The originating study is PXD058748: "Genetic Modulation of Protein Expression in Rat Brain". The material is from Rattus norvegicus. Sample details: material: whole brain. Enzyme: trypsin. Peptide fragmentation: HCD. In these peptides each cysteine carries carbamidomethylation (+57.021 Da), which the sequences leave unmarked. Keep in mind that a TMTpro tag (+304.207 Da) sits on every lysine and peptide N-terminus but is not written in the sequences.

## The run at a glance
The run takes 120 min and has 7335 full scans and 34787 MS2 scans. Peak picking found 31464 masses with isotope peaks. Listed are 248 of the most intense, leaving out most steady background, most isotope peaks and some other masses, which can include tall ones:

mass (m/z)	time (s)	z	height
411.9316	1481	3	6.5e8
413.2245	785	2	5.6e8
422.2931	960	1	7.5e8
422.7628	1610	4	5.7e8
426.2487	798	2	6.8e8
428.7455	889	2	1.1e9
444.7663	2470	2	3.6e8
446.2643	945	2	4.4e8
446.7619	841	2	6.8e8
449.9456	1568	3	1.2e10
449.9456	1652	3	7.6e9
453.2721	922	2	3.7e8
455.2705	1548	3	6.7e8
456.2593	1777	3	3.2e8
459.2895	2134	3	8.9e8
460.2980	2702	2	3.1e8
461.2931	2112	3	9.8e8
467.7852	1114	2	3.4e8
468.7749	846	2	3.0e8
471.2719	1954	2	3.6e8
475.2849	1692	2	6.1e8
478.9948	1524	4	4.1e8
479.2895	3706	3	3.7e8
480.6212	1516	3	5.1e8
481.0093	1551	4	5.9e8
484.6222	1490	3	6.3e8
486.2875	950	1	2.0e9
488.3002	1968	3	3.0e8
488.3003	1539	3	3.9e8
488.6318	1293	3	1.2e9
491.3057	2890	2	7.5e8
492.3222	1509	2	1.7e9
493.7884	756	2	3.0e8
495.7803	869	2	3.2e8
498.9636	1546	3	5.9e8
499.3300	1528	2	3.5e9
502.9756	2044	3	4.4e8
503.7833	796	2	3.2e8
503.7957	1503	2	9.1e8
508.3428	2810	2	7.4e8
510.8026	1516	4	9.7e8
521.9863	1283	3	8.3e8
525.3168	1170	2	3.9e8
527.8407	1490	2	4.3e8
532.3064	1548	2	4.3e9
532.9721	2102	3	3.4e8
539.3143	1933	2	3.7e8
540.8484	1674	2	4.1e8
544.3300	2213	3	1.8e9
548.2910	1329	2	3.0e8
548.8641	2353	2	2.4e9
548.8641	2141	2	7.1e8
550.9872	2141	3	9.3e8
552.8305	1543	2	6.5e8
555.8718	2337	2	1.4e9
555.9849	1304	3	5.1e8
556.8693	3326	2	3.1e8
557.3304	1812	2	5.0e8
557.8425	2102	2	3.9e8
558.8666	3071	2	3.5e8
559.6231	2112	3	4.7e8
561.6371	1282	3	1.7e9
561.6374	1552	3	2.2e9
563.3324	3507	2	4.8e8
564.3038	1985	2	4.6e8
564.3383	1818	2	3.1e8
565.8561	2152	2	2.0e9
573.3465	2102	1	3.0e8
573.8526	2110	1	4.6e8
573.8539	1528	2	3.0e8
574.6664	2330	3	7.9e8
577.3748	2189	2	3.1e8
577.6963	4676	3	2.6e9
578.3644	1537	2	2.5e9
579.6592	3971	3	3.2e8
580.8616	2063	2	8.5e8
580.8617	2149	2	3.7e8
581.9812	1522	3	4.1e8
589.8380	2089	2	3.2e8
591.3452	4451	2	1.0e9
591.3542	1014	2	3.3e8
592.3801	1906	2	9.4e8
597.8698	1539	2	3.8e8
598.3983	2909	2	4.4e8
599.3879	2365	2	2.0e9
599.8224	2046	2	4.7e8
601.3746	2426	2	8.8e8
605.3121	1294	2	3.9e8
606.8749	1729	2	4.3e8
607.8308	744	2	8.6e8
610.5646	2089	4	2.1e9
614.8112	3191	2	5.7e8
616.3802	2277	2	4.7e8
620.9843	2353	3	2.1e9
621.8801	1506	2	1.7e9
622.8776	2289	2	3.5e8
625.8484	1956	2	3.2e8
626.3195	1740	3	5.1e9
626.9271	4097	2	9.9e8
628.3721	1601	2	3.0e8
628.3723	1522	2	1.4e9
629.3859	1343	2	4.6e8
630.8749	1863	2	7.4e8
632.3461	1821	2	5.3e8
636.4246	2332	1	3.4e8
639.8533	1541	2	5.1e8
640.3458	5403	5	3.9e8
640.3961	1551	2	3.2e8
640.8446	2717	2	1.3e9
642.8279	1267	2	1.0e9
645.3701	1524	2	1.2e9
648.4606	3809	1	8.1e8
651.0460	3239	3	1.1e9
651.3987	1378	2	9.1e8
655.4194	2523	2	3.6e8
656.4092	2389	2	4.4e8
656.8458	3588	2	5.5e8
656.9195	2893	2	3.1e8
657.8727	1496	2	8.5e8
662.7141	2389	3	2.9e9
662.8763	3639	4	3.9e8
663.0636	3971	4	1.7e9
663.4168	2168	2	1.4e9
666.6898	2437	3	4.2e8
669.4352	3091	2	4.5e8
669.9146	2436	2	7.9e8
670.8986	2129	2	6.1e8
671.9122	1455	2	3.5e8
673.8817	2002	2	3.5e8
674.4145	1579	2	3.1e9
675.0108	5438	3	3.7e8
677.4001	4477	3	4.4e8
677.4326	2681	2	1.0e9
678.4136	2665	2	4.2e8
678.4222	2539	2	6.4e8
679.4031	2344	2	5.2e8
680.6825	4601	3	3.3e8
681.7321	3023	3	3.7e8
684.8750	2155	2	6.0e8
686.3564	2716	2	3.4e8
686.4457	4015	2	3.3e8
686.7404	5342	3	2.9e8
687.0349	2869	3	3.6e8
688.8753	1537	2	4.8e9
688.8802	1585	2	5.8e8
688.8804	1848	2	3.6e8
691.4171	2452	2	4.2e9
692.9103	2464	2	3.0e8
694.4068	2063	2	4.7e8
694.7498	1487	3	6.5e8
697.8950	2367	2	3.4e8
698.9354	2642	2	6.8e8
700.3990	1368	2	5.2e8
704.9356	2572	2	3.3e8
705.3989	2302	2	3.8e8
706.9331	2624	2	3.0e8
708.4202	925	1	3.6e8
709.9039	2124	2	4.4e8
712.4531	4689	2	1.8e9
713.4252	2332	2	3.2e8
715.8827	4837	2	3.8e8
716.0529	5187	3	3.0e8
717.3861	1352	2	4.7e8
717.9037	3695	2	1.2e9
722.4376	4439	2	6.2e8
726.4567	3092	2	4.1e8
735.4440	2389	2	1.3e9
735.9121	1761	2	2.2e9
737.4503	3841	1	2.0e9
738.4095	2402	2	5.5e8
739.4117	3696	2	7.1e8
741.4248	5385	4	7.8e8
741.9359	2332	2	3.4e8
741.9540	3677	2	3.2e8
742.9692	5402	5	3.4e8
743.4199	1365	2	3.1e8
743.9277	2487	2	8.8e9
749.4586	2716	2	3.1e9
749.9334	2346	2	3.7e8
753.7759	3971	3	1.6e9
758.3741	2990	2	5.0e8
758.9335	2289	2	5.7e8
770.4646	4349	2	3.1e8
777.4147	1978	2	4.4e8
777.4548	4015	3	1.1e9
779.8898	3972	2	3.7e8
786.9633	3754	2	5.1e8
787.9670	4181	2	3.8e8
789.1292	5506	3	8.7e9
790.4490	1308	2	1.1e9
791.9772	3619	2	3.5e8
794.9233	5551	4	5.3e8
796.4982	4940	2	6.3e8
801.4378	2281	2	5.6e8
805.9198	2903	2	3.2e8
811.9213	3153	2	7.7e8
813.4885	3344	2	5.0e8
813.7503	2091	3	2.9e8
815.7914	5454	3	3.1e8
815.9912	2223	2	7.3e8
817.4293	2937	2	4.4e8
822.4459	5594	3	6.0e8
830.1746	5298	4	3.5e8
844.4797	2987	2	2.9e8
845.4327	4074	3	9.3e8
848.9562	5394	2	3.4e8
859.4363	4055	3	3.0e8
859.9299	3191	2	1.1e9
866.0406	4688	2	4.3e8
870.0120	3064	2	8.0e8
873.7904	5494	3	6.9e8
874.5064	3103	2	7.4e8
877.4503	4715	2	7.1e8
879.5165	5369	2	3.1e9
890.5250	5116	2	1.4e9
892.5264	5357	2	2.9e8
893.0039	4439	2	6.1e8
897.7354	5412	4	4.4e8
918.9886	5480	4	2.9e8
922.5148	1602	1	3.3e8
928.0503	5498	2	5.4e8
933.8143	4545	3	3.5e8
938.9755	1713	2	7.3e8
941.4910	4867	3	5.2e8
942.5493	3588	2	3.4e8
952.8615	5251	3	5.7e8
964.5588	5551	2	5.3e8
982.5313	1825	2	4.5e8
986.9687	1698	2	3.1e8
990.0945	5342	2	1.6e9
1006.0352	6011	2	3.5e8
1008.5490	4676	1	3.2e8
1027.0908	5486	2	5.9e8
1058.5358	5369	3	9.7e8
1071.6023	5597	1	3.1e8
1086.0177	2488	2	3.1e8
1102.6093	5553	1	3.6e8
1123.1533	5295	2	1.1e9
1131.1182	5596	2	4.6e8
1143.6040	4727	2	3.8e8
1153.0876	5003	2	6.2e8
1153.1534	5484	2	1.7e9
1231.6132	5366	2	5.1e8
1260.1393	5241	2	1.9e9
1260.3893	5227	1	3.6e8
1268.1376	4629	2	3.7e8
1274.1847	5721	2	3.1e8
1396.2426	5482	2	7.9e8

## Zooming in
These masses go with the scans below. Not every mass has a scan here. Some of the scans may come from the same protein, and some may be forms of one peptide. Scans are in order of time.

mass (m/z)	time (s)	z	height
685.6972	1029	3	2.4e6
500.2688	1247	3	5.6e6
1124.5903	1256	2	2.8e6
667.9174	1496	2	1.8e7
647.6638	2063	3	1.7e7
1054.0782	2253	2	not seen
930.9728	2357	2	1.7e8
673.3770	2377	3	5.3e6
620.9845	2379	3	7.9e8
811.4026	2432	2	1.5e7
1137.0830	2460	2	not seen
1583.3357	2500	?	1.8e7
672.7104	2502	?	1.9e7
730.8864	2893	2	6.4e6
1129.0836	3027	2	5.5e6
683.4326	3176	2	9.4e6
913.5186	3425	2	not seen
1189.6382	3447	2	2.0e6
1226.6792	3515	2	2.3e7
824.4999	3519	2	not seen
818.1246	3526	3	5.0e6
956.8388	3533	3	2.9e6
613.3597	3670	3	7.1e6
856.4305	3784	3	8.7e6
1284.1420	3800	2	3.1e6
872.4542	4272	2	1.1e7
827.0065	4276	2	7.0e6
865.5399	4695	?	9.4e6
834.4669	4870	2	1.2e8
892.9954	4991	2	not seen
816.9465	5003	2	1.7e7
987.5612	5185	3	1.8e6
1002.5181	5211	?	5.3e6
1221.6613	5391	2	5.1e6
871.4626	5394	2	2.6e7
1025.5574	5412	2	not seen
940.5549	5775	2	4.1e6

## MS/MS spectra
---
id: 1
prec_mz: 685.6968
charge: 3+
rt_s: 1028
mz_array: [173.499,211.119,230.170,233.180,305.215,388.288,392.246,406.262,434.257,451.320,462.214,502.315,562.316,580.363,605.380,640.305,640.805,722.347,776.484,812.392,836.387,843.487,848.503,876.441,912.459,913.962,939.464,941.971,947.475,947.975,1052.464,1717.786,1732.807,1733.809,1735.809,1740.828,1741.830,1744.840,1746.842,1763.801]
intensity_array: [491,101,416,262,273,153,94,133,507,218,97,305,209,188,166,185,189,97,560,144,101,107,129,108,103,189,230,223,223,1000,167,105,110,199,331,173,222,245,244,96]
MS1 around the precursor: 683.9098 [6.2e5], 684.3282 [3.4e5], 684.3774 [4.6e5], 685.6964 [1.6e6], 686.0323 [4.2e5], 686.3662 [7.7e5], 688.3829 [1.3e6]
Proposed peptide: EQCNSEARPVEK (confidence 0.99)
Marked peaks:
776.484	y4
434.257	b1
502.315	y6(2+)
305.215	tag ion
451.320	y1
562.316	b2
640.805	b8(2+) isotope
580.363	y2
640.305	b8(2+)
1052.464	b6
406.262	a1
836.387	b4
722.347	b3

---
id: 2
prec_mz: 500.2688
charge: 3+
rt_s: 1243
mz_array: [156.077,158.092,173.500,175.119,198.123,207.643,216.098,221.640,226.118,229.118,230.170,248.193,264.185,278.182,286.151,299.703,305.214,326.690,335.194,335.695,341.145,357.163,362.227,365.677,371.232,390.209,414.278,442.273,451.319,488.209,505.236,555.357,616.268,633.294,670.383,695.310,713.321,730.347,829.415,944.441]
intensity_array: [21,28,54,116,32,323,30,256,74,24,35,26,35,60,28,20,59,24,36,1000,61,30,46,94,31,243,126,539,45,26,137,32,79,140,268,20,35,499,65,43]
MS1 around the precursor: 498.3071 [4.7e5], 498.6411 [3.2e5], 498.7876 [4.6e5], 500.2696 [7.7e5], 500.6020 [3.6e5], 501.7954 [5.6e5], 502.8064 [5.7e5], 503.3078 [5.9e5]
Proposed peptide: HLDVPQDSQR (confidence 0.99)
Marked peaks:
335.695	b3(2+)
442.273	b1
730.347	y6
670.383	b3
221.640	b1(2+)
390.209	y3
633.294	y5
505.236	y4
414.278	a1
175.119	y1
365.677	y6(2+)
616.268	y5-NH3
226.118	int PQ
829.415	y7
341.145	int PQD
278.182	b2(2+)
305.214	tag ion
944.441	y8
713.321	y6-NH3
198.123	int PQ-CO
555.357	b2
216.098	int SQ
357.163	y6-NH3(2+)
158.092	y1-NH3
286.151	y2-NH3
488.209	y4-NH3
326.690	b3-H2O(2+)
229.118	int LD

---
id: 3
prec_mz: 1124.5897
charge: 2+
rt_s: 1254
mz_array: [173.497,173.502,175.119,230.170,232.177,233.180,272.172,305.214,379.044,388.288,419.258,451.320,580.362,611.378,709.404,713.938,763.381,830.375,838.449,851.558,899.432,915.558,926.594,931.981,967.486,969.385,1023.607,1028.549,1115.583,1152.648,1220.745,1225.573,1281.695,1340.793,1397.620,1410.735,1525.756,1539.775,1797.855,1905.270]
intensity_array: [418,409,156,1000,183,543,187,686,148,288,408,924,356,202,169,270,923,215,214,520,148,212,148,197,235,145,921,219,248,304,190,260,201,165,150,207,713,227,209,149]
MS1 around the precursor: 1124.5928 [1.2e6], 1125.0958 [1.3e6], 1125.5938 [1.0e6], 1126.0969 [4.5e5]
Proposed peptide: NKGDEEEEEEK (confidence 0.99)
Marked peaks:
451.320	y1
1023.607	b4
305.214	tag ion
851.558	b2
419.258	b1
580.362	y2
1152.648	b5
1225.573	y7
1115.583	prec-H2O(2+)
967.486	y5
1539.775	b8
838.449	y4
1797.855	b10
1410.735	b7
1281.695	b6
709.404	y3
1397.620	y9
899.432	b10(2+)

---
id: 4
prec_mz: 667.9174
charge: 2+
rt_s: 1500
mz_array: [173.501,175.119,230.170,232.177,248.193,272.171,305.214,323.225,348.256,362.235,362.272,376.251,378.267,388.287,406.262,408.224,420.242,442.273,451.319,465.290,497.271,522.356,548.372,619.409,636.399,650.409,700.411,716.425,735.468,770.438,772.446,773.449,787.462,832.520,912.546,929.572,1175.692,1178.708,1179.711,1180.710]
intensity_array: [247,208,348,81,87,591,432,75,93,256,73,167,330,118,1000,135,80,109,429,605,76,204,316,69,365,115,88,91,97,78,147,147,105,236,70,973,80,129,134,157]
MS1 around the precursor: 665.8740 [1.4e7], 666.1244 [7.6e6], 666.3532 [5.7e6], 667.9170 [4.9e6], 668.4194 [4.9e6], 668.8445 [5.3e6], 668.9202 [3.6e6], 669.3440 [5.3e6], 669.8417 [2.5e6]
Proposed peptide: TPPVNAK (confidence 0.99)
Marked peaks:
406.262	b1
929.572	y6
465.290	y6(2+)
305.214	tag ion
451.319	y1
636.399	y3
378.267	a1
832.520	y5
522.356	y2
408.224	int PPVN
735.468	y4
912.546	y6-NH3

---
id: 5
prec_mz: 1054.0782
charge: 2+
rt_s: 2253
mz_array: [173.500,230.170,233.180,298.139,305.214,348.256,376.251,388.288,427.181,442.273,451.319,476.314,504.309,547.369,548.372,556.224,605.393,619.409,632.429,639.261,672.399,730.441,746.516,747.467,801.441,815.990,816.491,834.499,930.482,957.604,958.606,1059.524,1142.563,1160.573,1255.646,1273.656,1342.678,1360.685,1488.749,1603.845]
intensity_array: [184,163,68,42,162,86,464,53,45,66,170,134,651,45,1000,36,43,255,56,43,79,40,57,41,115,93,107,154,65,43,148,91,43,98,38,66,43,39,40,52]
Proposed peptide: AQPAEEETLSQAPK (confidence 0.99)
Marked peaks:
548.372	y2
504.309	b2
376.251	b1
619.409	y3
451.319	y1
305.214	tag ion
834.499	y5
476.314	a2
801.441	b5
816.491	y5-H2O
1160.573	b8
1059.524	b7
348.256	a1
672.399	b4
1273.656	b9
930.482	b6
1603.845	y12
427.181	int PAEE
1142.563	b8-H2O
1342.678	b10-H2O
298.139	int PAE
747.467	y4
1488.749	b11
730.441	y4-NH3
1360.685	b10
1255.646	b9-H2O
556.224	int PAEEE

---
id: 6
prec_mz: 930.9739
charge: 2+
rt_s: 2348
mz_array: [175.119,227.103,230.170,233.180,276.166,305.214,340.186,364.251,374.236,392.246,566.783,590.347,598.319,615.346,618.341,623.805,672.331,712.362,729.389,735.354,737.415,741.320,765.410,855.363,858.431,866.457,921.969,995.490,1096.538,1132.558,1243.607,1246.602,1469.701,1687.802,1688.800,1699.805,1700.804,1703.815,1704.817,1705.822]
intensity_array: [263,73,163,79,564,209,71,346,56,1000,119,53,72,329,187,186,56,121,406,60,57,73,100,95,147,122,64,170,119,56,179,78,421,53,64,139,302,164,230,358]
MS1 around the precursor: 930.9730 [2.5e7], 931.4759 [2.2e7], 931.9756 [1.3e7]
Proposed peptide: SPEFTHENPLETR (confidence 0.99)
Marked peaks:
392.246	b1
276.166	y2
1469.701	y12
729.389	y6
364.251	a1
615.346	y5
175.119	y1
305.214	tag ion
618.341	b3
623.805	b8(2+)
1243.607	y10
995.490	y8
858.431	y7
866.457	b5
712.362	y6-NH3
1096.538	y9
566.783	b7(2+)
765.410	b4
1246.602	b8
741.320	int PEFTHE
227.103	int PE
598.319	y5-NH3
340.186	int PLE
921.969	prec-H2O(2+)
735.354	y12(2+)
737.415	a4
1132.558	b7
672.331	b9(2+)
590.347	a3

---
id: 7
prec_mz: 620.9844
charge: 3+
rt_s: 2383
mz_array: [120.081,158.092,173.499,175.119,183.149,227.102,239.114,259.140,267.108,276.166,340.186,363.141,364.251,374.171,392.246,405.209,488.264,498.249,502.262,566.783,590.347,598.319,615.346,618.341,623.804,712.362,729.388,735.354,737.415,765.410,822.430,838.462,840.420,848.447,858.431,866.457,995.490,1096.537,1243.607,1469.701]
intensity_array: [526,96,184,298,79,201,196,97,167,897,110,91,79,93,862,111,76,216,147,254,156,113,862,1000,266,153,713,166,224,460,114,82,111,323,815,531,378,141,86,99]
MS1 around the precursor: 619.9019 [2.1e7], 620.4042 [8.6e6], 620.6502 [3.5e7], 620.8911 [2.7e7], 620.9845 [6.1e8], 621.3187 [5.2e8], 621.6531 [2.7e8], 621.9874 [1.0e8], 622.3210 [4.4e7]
Same neutral mass as scan 6, at another charge. Shared peaks include scan 6's y5, y6, y7, y8, y9, y10, y12 and y12(2+).
Proposed peptide: SPEFTHENPLETR (confidence 0.99)
Marked peaks:
618.341	b3
276.166	y2
392.246	b1
615.346	y5
858.431	y7
729.388	y6
866.457	b5
120.081	imm. F
765.410	b4
995.490	y8
848.447	b5-H2O
175.119	y1
623.804	b8(2+)
566.783	b7(2+)
737.415	a4
498.249	y8(2+)
227.102	int PE
239.114	int TH
267.108	int HE
735.354	y12(2+)
590.347	a3
712.362	y6-NH3
502.262	b6(2+)
1096.537	y9
598.319	y5-NH3
405.209	y3
840.420	y7-H2O
340.186	int PLE
1469.701	y12
259.140	y2-NH3
158.092	y1-NH3
374.171	int PEF
1243.607	y10
838.462	a5
364.251	a1

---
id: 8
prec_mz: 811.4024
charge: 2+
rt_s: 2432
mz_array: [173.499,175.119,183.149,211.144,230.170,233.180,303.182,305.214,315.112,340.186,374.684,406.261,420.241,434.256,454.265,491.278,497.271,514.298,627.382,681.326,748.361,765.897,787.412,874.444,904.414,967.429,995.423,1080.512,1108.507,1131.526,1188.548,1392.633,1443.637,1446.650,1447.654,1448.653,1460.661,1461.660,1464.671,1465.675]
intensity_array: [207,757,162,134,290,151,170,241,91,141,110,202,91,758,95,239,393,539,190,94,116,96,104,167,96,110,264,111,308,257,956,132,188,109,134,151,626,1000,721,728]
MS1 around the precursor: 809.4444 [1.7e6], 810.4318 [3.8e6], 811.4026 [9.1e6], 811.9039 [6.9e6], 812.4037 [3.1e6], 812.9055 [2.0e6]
Proposed peptide: EGPCSCLPLER (confidence 0.99)
Marked peaks:
1188.548	y10
434.256	b1
175.119	y1
514.298	y4
497.271	y4-NH3
1108.507	b7
995.423	b6
1131.526	y9
305.214	tag ion
491.278	b2
406.261	a1
627.382	y5
874.444	y7
183.149	int LP-CO
340.186	int PLE
211.144	int LP
748.361	b4
1080.512	a7
967.429	a6
787.412	y6
315.112	int GPC

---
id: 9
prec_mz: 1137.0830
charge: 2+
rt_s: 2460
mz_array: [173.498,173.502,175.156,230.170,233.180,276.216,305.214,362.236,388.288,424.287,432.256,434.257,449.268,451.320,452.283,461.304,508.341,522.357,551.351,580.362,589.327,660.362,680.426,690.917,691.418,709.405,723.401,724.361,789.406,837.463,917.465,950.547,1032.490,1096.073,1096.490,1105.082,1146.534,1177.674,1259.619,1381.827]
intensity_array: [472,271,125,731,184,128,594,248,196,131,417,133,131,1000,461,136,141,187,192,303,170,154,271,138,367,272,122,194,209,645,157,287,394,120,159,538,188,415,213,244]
Proposed peptide: GSGM(+15.99)AEQDGGLIGAEEK (confidence 0.99)
Marked peaks:
451.320	y1
837.463	y5
305.214	tag ion
1105.082	prec-CH4SO(2+)
1177.674	y9
1032.490	b8-CH4SO
580.362	y2
950.547	y6
709.405	y3
362.236	b1
1259.619	b11-CH4SO
789.406	b6-CH4SO
724.361	b5
1146.534	b10-CH4SO
589.327	b4-CH4SO
1096.490	b8
917.465	b7-CH4SO
660.362	b5-CH4SO
449.268	b2

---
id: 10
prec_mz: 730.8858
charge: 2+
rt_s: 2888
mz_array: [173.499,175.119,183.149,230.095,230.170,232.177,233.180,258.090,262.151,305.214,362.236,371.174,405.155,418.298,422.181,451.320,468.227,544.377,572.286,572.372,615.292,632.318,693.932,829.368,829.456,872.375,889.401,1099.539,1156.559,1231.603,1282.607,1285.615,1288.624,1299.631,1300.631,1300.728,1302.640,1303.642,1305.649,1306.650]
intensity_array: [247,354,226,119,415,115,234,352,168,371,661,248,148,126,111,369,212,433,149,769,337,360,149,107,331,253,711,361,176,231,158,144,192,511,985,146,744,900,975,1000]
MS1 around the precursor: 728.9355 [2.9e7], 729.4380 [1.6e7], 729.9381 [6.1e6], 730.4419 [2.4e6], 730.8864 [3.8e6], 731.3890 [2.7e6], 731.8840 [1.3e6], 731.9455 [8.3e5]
Proposed peptide: GPLPCPLCSR (confidence 0.99)
Marked peaks:
572.372	b3
889.401	y7
362.236	b1
544.377	a3
305.214	tag ion
1099.539	y9
632.318	y5
175.119	y1
615.292	y5-NH3
829.456	b5
872.375	y7-NH3
371.174	int LPC
468.227	int PLPC
262.151	y2
405.155	y3-NH3
422.181	y3

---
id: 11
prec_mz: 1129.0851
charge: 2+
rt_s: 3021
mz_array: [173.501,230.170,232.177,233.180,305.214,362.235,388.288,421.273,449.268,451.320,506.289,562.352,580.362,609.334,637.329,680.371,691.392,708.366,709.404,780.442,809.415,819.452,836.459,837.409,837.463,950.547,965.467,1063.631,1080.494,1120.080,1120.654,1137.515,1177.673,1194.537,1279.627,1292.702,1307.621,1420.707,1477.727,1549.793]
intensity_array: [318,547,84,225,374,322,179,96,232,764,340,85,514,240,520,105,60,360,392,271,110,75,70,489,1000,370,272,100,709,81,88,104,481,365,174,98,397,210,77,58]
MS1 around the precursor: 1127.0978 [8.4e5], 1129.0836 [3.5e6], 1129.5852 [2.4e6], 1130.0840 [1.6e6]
Compared with scan 9, the neutral mass is about 16.00 Da lighter. The peaks in common include that scan's b1, b2, y1, y2, y3, y5, y6 and y9. Shifted by that mass: that scan's b5 to 708.366, b8 to 1080.494.
Proposed peptide: GSGMAEQDGGLIGAEEK (confidence 0.99)
Marked peaks:
837.463	y5
451.320	y1
1080.494	b8
637.329	b4
580.362	y2
837.409	b6
1177.673	y9
1307.621	b11
709.404	y3
305.214	tag ion
950.547	y6
1194.537	b10
708.366	b5
506.289	b3
362.235	b1
965.467	b7
780.442	y4
609.334	a4
449.268	b2
1420.707	b12
1279.627	a11
809.415	a6
680.371	a5
1137.515	b9
1063.631	y7
1292.702	y10
421.273	a2
1120.654	y8
562.352	y2-H2O
1120.080	prec-H2O(2+)
1477.727	b13
819.452	y5-H2O
691.392	y3-H2O
1549.793	y12

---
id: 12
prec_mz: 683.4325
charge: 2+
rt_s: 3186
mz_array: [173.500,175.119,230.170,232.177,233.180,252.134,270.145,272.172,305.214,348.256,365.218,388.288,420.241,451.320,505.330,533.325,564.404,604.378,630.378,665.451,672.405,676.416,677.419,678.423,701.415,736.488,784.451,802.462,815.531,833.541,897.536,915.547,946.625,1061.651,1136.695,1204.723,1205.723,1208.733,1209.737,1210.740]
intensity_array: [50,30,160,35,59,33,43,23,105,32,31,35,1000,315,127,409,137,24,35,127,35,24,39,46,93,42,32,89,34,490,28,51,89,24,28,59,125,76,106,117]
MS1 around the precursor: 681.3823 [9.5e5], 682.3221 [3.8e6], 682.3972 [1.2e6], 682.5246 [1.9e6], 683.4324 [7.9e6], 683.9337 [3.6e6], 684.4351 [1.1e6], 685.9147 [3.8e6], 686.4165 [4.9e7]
Proposed peptide: DIPATLK (confidence 0.99)
Marked peaks:
420.241	b1
833.541	y5
533.325	b2
451.320	y1
564.404	y2
505.330	a2
665.451	y3
305.214	tag ion
701.415	b4
802.462	b5
946.625	y6
915.547	b6
270.145	int PAT
736.488	y4
630.378	b3
815.531	y5-H2O
252.134	int PAT-H2O
784.451	b5-H2O
897.536	b6-H2O

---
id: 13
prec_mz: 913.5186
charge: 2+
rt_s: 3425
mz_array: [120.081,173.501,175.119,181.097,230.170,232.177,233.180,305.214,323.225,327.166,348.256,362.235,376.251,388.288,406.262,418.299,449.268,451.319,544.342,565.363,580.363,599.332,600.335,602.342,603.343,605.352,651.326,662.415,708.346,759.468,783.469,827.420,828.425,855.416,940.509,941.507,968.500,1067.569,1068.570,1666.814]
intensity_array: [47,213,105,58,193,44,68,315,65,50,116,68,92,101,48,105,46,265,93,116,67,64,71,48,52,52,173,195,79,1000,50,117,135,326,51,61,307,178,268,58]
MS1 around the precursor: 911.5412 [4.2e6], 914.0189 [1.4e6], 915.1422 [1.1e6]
Proposed peptide: GSSDGFIVPPNK (confidence 0.99)
Marked peaks:
759.468	y4
855.416	b6
305.214	tag ion
968.500	b7
451.319	y1
662.415	y3
1067.569	b8
651.326	b4
827.420	a6
565.363	y2
708.346	b5
362.235	b1
941.507	a7 isotope
940.509	a7
120.081	imm. F
449.268	b2

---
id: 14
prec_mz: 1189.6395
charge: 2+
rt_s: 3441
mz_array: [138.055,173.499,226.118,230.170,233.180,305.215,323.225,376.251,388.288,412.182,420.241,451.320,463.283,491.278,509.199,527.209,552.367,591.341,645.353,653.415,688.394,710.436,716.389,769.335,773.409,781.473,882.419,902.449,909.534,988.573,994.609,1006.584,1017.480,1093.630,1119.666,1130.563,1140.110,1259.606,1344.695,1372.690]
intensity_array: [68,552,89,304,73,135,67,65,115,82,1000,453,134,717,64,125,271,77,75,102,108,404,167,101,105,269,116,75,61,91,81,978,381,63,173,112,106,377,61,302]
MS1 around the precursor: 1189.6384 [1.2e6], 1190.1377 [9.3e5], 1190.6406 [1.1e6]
Proposed peptide: DAPGAGEDIELPQAGTTK (confidence 0.99)
Marked peaks:
420.241	b1
1006.584	y7
491.278	b2
451.320	y1
710.436	y4
1017.480	b8
1259.606	b10
1372.690	b11
552.367	y2
781.473	y5
1119.666	y8
716.389	b5
305.215	tag ion
463.283	a2
527.209	int PGAGED
1130.563	b9
688.394	a5
773.409	b6
653.415	y3
988.573	y7-H2O
226.118	int PQ
412.182	int PGAGE
645.353	b4
902.449	b7
1344.695	a11
909.534	y6

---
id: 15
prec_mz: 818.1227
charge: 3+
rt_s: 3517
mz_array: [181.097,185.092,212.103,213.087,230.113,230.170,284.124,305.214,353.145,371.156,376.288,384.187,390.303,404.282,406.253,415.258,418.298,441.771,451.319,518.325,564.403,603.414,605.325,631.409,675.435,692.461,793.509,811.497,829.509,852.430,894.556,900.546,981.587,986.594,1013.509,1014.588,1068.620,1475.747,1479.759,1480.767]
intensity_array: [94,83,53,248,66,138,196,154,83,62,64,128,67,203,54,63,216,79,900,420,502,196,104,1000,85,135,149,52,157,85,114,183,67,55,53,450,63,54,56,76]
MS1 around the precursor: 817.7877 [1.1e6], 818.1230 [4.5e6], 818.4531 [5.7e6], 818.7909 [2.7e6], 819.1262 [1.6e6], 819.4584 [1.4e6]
Proposed peptide: VNLPTANPDASSSTTQIK (confidence 0.99)
Marked peaks:
631.409	b3
451.319	y1
564.403	y2
1014.588	b7
518.325	b2
213.087	int PD
404.282	b1
284.124	int PDA
603.414	a3
900.546	b6
829.509	b5
305.214	tag ion
793.509	y4
692.461	y3
384.187	int PTAN
894.556	y5
675.435	y3-NH3
185.092	int PD-CO
981.587	y6
230.113	int TQ
376.288	a1
1068.620	y7
371.156	int PDAS
986.594	a7
212.103	int NP
811.497	b5-H2O

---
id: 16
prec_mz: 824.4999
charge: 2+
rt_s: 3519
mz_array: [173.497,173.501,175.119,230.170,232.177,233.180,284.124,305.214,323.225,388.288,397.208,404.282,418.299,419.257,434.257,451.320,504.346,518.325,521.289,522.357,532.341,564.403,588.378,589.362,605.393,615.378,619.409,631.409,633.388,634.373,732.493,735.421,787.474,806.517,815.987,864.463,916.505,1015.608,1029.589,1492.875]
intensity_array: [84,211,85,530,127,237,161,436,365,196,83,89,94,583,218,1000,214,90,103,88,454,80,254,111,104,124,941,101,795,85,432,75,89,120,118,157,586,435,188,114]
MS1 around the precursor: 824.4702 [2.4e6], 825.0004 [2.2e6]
Proposed peptide: NLTPADLPAK (confidence 0.99)
Marked peaks:
451.320	y1
619.409	y3
633.388	b3
916.505	b6
419.257	b1
532.341	b2
305.214	tag ion
1015.608	y7
732.493	y4
504.346	a2
1029.589	b7
284.124	int PAD
615.378	y9(2+)
815.987	prec-NH3(2+)
605.393	a3
522.357	y2
397.208	int PADL

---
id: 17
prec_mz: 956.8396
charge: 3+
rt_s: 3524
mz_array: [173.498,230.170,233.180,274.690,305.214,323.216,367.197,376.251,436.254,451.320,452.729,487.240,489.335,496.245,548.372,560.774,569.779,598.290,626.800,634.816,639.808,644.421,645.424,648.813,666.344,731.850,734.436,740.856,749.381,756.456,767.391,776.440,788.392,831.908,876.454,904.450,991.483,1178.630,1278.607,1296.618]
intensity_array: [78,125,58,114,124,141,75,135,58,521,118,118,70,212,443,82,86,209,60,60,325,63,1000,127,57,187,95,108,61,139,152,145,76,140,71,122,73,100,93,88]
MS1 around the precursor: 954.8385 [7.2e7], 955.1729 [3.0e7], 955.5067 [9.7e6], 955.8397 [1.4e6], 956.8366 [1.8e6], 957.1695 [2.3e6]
Proposed peptide: METTHSFGTPSISVSTQQPPK (confidence 0.99)
Marked peaks:
645.424	y3
451.320	y1
548.372	y2
639.808	b9-H2O(2+)
496.245	b6(2+)
598.290	b8(2+)
731.850	b11-H2O(2+)
767.391	b4
323.216	y3(2+)
831.908	b13-H2O(2+)
756.456	y4-NH3
648.813	b9(2+)
305.214	tag ion
904.450	b5
487.240	b6-H2O(2+)
452.729	b5(2+)
274.690	y2(2+)
740.856	b11(2+)
1278.607	b9-H2O
1296.618	b9
569.779	b7(2+)
560.774	b7-H2O(2+)
788.392	b12-H2O(2+)
991.483	b6
876.454	a5
749.381	b4-H2O
436.254	b1
666.344	b3

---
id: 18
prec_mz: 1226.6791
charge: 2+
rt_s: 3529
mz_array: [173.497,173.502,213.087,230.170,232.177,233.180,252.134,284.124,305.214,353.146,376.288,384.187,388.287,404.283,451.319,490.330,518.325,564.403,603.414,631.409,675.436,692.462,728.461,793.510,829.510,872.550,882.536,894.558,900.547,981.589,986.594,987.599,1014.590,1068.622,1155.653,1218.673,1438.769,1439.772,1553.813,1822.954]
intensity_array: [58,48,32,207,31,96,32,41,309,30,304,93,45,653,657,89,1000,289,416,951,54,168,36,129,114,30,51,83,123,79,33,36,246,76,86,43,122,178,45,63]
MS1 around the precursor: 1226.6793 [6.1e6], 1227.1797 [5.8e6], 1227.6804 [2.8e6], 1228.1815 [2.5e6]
Same neutral mass as scan 15, at another charge and at about the same time. Recurring here: that scan's b7, y1, y2, y3, y4, y5, y6 and y7.
Proposed peptide: VNLPTANPDASSSTTQIK (confidence 0.99)
Marked peaks:
518.325	b2
631.409	b3
451.319	y1
404.283	b1
603.414	a3
305.214	tag ion
376.288	a1
564.403	y2
1014.590	b7
1439.772	y11 isotope
692.462	y3
793.510	y4
900.547	b6
1438.769	y11
829.510	b5
384.187	int PTAN
490.330	a2
1155.653	y8
894.558	y5
981.589	y6
1068.622	y7
675.436	y3-NH3
882.536	b6-H2O
284.124	int PDA
728.461	b4
987.599	a7 isotope
986.594	a7
213.087	int PD
872.550	a6

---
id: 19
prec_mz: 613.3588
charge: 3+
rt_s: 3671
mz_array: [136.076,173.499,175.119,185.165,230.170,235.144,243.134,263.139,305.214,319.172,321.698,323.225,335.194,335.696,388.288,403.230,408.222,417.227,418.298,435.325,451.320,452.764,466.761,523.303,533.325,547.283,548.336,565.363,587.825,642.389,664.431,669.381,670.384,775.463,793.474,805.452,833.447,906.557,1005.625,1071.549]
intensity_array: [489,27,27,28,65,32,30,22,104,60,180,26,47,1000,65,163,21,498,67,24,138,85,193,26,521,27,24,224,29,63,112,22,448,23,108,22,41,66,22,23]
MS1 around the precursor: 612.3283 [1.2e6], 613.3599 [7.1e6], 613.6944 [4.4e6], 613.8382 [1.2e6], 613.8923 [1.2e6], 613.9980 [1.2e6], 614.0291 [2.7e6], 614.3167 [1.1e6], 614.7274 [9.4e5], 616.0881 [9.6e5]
Proposed peptide: IDHYVIEVNK (confidence 0.99)
Marked peaks:
335.696	b3(2+)
533.325	b2
417.227	b4(2+)
136.076	imm. Y
670.384	b3
565.363	y2
466.761	b5(2+)
451.320	y1
664.431	y3
793.474	y4
305.214	tag ion
418.298	b1
906.557	y5
642.389	a3
833.447	b4
235.144	int YV-CO
243.134	int IE
587.825	b7(2+)
523.303	b6(2+)
548.336	y2-NH3
775.463	y4-H2O
805.452	a4
263.139	int YV
1005.625	y6
408.222	b4-H2O(2+)

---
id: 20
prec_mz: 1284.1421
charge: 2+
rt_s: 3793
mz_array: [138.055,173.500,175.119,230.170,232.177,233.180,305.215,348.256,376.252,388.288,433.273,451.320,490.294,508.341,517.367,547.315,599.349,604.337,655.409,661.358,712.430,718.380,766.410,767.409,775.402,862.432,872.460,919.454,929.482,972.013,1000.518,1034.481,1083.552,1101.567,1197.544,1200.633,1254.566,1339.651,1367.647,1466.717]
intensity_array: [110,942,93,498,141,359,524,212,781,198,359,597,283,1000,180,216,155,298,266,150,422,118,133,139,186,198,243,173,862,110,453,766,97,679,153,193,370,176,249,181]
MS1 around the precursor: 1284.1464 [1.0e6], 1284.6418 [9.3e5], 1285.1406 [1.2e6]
Proposed peptide: AGGGGGGGSGDYGLVTAGCGFGK (confidence 0.99)
Marked peaks:
508.341	y2
929.482	y6
376.252	b1
1034.481	b11
1101.567	y8
451.320	y1
305.215	tag ion
1000.518	y7
712.430	y4
1254.566	b13
433.273	b2
604.337	b5
490.294	b3
655.409	y3
1367.647	b14
872.460	y5
547.315	b4
348.256	a1
862.432	b9
1200.633	y9
775.402	b8
1466.717	b15
1339.651	a14
919.454	b10
1197.544	b12
661.358	b6
767.409	y12(2+)
718.380	b7
1083.552	y8-H2O

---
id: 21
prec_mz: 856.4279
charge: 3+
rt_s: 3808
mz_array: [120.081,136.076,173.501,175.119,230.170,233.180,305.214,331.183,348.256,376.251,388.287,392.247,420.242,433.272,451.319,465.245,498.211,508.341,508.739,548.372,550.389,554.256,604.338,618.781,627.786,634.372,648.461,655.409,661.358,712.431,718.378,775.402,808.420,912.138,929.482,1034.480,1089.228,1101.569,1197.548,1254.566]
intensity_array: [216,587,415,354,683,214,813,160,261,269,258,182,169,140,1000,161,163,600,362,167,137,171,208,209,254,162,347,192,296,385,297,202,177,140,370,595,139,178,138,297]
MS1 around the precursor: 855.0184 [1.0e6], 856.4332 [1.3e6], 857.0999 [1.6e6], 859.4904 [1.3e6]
Same neutral mass as scan 20, at another charge and at about the same time. Shared peaks include scan 20's b12, b13, y1, y2, y3, y4, y6 and y8.
Proposed peptide: AGGGGGGGSGDYGLVTAGCGFGK (confidence 0.99)
Marked peaks:
451.319	y1
305.214	tag ion
508.341	y2
1034.480	b11
136.076	imm. Y
712.431	y4
929.482	y6
1254.566	b13
718.378	b7
661.358	b6
376.251	b1
348.256	a1
120.081	imm. F
604.338	b5
775.402	b8
655.409	y3
1101.569	y8
465.245	y6(2+)
433.272	b2
1197.548	b12

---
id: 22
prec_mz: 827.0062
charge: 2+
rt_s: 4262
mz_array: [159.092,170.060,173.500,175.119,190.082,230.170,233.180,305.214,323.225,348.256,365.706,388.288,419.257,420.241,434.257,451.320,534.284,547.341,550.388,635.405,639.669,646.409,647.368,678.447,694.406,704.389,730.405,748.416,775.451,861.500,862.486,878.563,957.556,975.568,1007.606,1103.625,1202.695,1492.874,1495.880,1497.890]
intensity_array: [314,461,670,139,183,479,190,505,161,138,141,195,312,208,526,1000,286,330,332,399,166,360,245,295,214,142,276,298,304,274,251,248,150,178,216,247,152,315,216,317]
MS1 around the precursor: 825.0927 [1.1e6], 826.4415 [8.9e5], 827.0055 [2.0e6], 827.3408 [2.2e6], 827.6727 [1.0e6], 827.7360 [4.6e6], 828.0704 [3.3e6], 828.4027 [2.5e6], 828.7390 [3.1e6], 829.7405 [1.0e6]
Proposed peptide: ELVESLQVK (confidence 0.99)
Marked peaks:
451.320	y1
434.257	b1
305.214	tag ion
646.409	b3
550.388	y2
547.341	b2
775.451	b4
678.447	y3
862.486	b5
878.563	y5
1103.625	b7
1007.606	y6
975.568	b6
1202.695	b8
957.556	b6-H2O

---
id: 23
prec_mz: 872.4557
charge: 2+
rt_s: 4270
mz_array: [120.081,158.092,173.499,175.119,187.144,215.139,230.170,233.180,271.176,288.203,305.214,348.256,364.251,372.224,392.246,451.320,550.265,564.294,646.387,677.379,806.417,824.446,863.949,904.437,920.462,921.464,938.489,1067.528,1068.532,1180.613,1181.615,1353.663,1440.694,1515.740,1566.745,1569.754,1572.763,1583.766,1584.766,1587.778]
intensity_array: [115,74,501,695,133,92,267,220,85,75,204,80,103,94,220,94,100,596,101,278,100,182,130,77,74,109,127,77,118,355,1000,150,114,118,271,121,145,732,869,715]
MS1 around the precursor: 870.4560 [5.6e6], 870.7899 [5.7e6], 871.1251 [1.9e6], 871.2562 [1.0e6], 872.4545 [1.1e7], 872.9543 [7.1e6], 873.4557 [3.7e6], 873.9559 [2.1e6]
Proposed peptide: SGDLFNCGSLTIR (confidence 0.99)
Marked peaks:
175.119	y1
564.294	b3
1180.613	y10
677.379	b4
392.246	b1
305.214	tag ion
824.446	b5
938.489	b6
120.081	imm. F
921.464	b6-NH3
364.251	a1
646.387	y6
806.417	y7
372.224	y3-NH3
271.176	y2-NH3
1067.528	y9
288.203	y2
158.092	y1-NH3
920.462	y8

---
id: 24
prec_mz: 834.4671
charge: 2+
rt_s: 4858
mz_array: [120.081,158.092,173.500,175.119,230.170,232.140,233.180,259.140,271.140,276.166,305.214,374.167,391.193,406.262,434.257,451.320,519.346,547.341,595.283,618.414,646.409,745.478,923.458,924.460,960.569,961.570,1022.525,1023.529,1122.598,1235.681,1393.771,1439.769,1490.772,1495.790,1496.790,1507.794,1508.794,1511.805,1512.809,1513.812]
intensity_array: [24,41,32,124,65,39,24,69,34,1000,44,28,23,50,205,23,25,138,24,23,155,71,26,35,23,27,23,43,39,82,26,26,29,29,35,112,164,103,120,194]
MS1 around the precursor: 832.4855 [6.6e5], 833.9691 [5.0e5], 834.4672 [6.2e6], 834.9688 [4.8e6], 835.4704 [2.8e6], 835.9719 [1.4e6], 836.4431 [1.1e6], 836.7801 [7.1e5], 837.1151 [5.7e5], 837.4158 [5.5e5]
Proposed peptide: ELVVTNLGFDTR (confidence 0.99)
Marked peaks:
276.166	y2
434.257	b1
646.409	b3
547.341	b2
175.119	y1
745.478	b4
259.140	y2-NH3
406.262	a1
305.214	tag ion
158.092	y1-NH3
374.167	y3-NH3
961.570	b6 isotope
923.458	y8
519.346	a2
595.283	y5
120.081	imm. F
618.414	a3
1022.525	y9
391.193	y3
960.569	b6

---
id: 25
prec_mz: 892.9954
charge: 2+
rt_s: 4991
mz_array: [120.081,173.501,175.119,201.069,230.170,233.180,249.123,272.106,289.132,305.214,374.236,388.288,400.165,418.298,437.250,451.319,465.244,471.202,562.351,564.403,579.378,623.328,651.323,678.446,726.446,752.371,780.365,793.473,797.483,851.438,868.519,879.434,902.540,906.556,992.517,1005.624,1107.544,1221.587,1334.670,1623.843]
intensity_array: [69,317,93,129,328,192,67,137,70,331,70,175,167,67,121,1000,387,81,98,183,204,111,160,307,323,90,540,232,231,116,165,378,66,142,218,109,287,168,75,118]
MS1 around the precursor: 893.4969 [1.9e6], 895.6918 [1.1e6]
Proposed peptide: CWEVIDNIK (confidence 0.99)
Marked peaks:
451.319	y1
780.365	b3
465.244	b1
879.434	b4
305.214	tag ion
678.446	y3
1107.544	b6
793.473	y4
992.517	b5
564.403	y2
1221.587	b7
651.323	b2
906.556	y5
437.250	a1
851.438	a4
623.328	a2
1005.624	y6
752.371	a3
1334.670	b8

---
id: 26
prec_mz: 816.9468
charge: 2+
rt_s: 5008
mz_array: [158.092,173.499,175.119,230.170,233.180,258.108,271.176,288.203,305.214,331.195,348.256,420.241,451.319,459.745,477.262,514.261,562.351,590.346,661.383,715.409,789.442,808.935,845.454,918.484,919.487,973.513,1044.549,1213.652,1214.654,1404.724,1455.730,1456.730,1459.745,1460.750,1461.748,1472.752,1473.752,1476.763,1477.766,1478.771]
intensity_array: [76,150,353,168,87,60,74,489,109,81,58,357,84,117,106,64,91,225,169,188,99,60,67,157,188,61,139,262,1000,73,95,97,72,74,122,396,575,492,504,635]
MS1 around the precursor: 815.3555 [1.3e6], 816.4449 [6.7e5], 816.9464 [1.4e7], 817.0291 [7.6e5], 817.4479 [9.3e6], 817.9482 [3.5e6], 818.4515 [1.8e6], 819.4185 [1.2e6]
Proposed peptide: DGLAQELANEIR (confidence 0.99)
Marked peaks:
288.203	y2
420.241	b1
175.119	y1
1213.652	y11
590.346	b3
715.409	y6
661.383	b4
918.484	b6
305.214	tag ion
477.262	b2
789.442	b5
562.351	a3
158.092	y1-NH3
271.176	y2-NH3
514.261	y4-NH3

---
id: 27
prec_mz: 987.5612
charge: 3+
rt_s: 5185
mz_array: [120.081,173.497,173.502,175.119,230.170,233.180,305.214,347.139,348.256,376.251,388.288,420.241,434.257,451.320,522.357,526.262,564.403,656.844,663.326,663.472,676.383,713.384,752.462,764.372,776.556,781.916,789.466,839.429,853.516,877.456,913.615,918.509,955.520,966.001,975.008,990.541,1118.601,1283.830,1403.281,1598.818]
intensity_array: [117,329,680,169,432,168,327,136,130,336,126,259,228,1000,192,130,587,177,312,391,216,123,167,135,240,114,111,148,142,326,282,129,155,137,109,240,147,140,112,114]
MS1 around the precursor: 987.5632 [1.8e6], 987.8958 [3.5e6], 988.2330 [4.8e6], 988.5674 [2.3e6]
Proposed peptide: DQDTLIQHGIHDGLTVHLVIK (confidence 0.99)
Marked peaks:
451.320	y1
564.403	y2
663.472	y3
305.214	tag ion
877.456	b5
663.326	b3
913.615	y5
420.241	b1
990.541	b6
776.556	y4
656.844	b9(2+)
839.429	b12(2+)
1118.601	b7
853.516	y13(2+)
1283.830	y9
966.001	b15-H2O(2+)
764.372	b4
713.384	b10(2+)
781.916	b11(2+)
975.008	b15(2+)

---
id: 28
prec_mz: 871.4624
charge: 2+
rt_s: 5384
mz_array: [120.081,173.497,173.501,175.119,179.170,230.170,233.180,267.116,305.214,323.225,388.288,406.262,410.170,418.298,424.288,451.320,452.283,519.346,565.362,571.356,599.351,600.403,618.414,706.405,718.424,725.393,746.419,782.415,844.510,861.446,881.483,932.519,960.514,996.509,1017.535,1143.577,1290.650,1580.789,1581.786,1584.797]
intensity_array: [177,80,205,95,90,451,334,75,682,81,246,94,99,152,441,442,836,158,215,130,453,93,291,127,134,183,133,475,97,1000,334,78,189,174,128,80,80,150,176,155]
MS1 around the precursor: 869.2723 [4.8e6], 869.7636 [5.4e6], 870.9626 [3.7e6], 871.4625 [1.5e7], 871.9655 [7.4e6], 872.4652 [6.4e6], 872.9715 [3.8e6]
Proposed peptide: FFFDVGCNK (confidence 0.99)
Marked peaks:
861.446	b4
452.283	b1
305.214	tag ion
782.415	y4
599.351	b2
451.320	y1
424.288	a1
881.483	y5
565.362	y2
960.514	b5
725.393	y3
120.081	imm. F
996.509	y6
718.424	a3
746.419	b3
571.356	a2
1017.535	b6
410.170	int FFD
1143.577	y7
1290.650	y8
932.519	a5

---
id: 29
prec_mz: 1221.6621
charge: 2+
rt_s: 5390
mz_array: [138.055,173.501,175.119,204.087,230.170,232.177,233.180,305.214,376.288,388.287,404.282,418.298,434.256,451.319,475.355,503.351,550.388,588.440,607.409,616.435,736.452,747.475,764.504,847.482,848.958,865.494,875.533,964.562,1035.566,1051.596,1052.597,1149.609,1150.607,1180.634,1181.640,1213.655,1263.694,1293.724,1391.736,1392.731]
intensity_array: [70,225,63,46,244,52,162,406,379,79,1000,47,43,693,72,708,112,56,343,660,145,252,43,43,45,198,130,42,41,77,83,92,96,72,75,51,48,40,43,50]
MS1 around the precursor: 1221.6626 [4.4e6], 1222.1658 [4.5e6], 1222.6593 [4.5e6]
Proposed peptide: VVLMQCNIESVEEGVK (confidence 0.99)
Marked peaks:
404.282	b1
503.351	b2
451.319	y1
616.435	b3
305.214	tag ion
376.288	a1
607.409	y3
747.475	b4
865.494	y5
736.452	y4
875.533	b5
550.388	y2
1150.607	b7 isotope
1149.609	b7
1052.597	y7 isotope
1051.596	y7
1181.640	y8 isotope
475.355	a2
1180.634	y8
588.440	a3
1392.731	b9 isotope
847.482	y5-H2O
1391.736	b9
964.562	y6
1035.566	b6
1293.724	y9

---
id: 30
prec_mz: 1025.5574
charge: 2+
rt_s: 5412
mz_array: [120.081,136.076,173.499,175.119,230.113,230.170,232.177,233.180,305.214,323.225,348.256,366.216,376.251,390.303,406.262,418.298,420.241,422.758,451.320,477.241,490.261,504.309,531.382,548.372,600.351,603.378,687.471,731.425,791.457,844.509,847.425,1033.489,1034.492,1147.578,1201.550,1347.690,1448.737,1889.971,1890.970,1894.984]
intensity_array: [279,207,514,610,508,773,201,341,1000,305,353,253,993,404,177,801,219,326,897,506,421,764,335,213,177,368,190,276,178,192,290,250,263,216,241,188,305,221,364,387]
Proposed peptide: AQVTSLLGELQESQSR (confidence 0.99)
Marked peaks:
305.214	tag ion
376.251	b1
504.309	b2
175.119	y1
477.241	y4
603.378	b3
348.256	a1
847.425	y7
1034.492	y9 isotope
1033.489	y9
791.457	b5

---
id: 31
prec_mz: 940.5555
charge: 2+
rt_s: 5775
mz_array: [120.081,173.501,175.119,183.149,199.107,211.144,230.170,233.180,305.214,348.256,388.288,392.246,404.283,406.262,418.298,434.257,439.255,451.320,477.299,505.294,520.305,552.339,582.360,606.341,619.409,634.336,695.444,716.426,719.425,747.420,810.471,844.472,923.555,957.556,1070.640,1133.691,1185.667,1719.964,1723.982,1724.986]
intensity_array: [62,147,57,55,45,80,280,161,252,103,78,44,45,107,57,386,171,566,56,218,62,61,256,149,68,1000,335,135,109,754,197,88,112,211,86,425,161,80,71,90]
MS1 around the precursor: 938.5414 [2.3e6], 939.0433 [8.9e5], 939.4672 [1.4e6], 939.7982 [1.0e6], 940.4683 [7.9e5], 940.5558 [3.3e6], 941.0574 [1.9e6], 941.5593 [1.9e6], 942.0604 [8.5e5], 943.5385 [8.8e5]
Proposed peptide: EAELPLIDLMK (confidence 0.99)
Marked peaks:
634.336	b3
747.420	b4
451.320	y1
1133.691	y7
434.257	b1
695.444	y3
582.360	y2
305.214	tag ion
505.294	b2
957.556	b6
810.471	y4
439.255	int PLID
1185.667	b8
606.341	a3
923.555	y5
719.425	a4
406.262	a1
844.472	b5
1070.640	b7
211.144	int LP
552.339	int PLIDL
477.299	a2
183.149	int LP-CO

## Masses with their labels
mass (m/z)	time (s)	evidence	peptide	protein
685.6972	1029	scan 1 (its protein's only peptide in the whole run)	EQCNSEARPVEK	Zinc finger HIT domain-containing protein 3 (A6HHM7) (rests on one peptide)
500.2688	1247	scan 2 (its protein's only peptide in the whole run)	HLDVPQDSQR	Sorbs2 (rests on one peptide)
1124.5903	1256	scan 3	NKGDEEEEEEK	Canx
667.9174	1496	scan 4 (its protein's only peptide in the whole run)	TPPVNAK	Cracd (rests on one peptide)
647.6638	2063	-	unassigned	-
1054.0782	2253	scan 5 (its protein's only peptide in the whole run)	AQPAEEETLSQAPK	Arhgef25 (rests on one peptide)
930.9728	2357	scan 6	SPEFTHENPLETR	Atp1a2
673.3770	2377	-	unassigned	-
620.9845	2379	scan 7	SPEFTHENPLETR	Atp1a2
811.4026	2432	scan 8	EGPCSCLPLER	Lmtk3
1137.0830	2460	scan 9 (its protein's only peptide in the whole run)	GSGM(+15.99)AEQDGGLIGAEEK	Aplp2 (rests on one peptide)
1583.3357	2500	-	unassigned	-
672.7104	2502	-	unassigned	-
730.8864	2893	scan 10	GPLPCPLCSR	Lmtk3
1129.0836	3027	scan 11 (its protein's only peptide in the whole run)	GSGMAEQDGGLIGAEEK	Aplp2 (rests on one peptide)
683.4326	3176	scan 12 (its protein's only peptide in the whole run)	DIPATLK	Hnmt (rests on one peptide)
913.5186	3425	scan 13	GSSDGFIVPPNK	Adgrl3
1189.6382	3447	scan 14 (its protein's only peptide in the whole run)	DAPGAGEDIELPQAGTTK	Erich5 (rests on one peptide)
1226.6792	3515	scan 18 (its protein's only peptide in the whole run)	VNLPTANPDASSSTTQIK	Gpr158 (rests on one peptide)
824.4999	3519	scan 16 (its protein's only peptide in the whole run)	NLTPADLPAK	Smug1 (rests on one peptide)
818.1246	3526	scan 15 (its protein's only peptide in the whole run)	VNLPTANPDASSSTTQIK	Gpr158 (rests on one peptide)
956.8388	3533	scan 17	METTHSFGTPSISVSTQQPPK	Lpp
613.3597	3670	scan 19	IDHYVIEVNK	Rbsn
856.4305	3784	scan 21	AGGGGGGGSGDYGLVTAGCGFGK	Pptc7
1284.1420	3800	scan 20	AGGGGGGGSGDYGLVTAGCGFGK	Pptc7
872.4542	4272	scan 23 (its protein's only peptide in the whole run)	SGDLFNCGSLTIR	Bckdhb (rests on one peptide)
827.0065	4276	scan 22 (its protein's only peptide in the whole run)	ELVESLQVK	Spata2 (rests on one peptide)
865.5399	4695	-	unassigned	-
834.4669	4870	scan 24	ELVVTNLGFDTR	Pfkp
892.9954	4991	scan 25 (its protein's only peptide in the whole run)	CWEVIDNIK	Fsd1l (rests on one peptide)
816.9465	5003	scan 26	DGLAQELANEIR	Arhgap5
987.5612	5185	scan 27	DQDTLIQHGIHDGLTVHLVIK	Ubqln2
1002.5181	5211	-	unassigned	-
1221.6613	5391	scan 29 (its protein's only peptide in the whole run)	VVLMQCNIESVEEGVK	Nrbp1 (rests on one peptide)
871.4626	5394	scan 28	FFFDVGCNK	Purb
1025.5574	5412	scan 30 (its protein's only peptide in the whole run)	AQVTSLLGELQESQSR	Ikbkg (rests on one peptide)
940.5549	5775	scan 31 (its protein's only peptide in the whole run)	EAELPLIDLMK	Ep400 (rests on one peptide)

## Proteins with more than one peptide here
- Scans 8 and 10: 2 peptides of non-specific serine/threonine protein kinase (Lmtk3, F1LSB5). These scans cover residues 688-708 of its 1450 residues.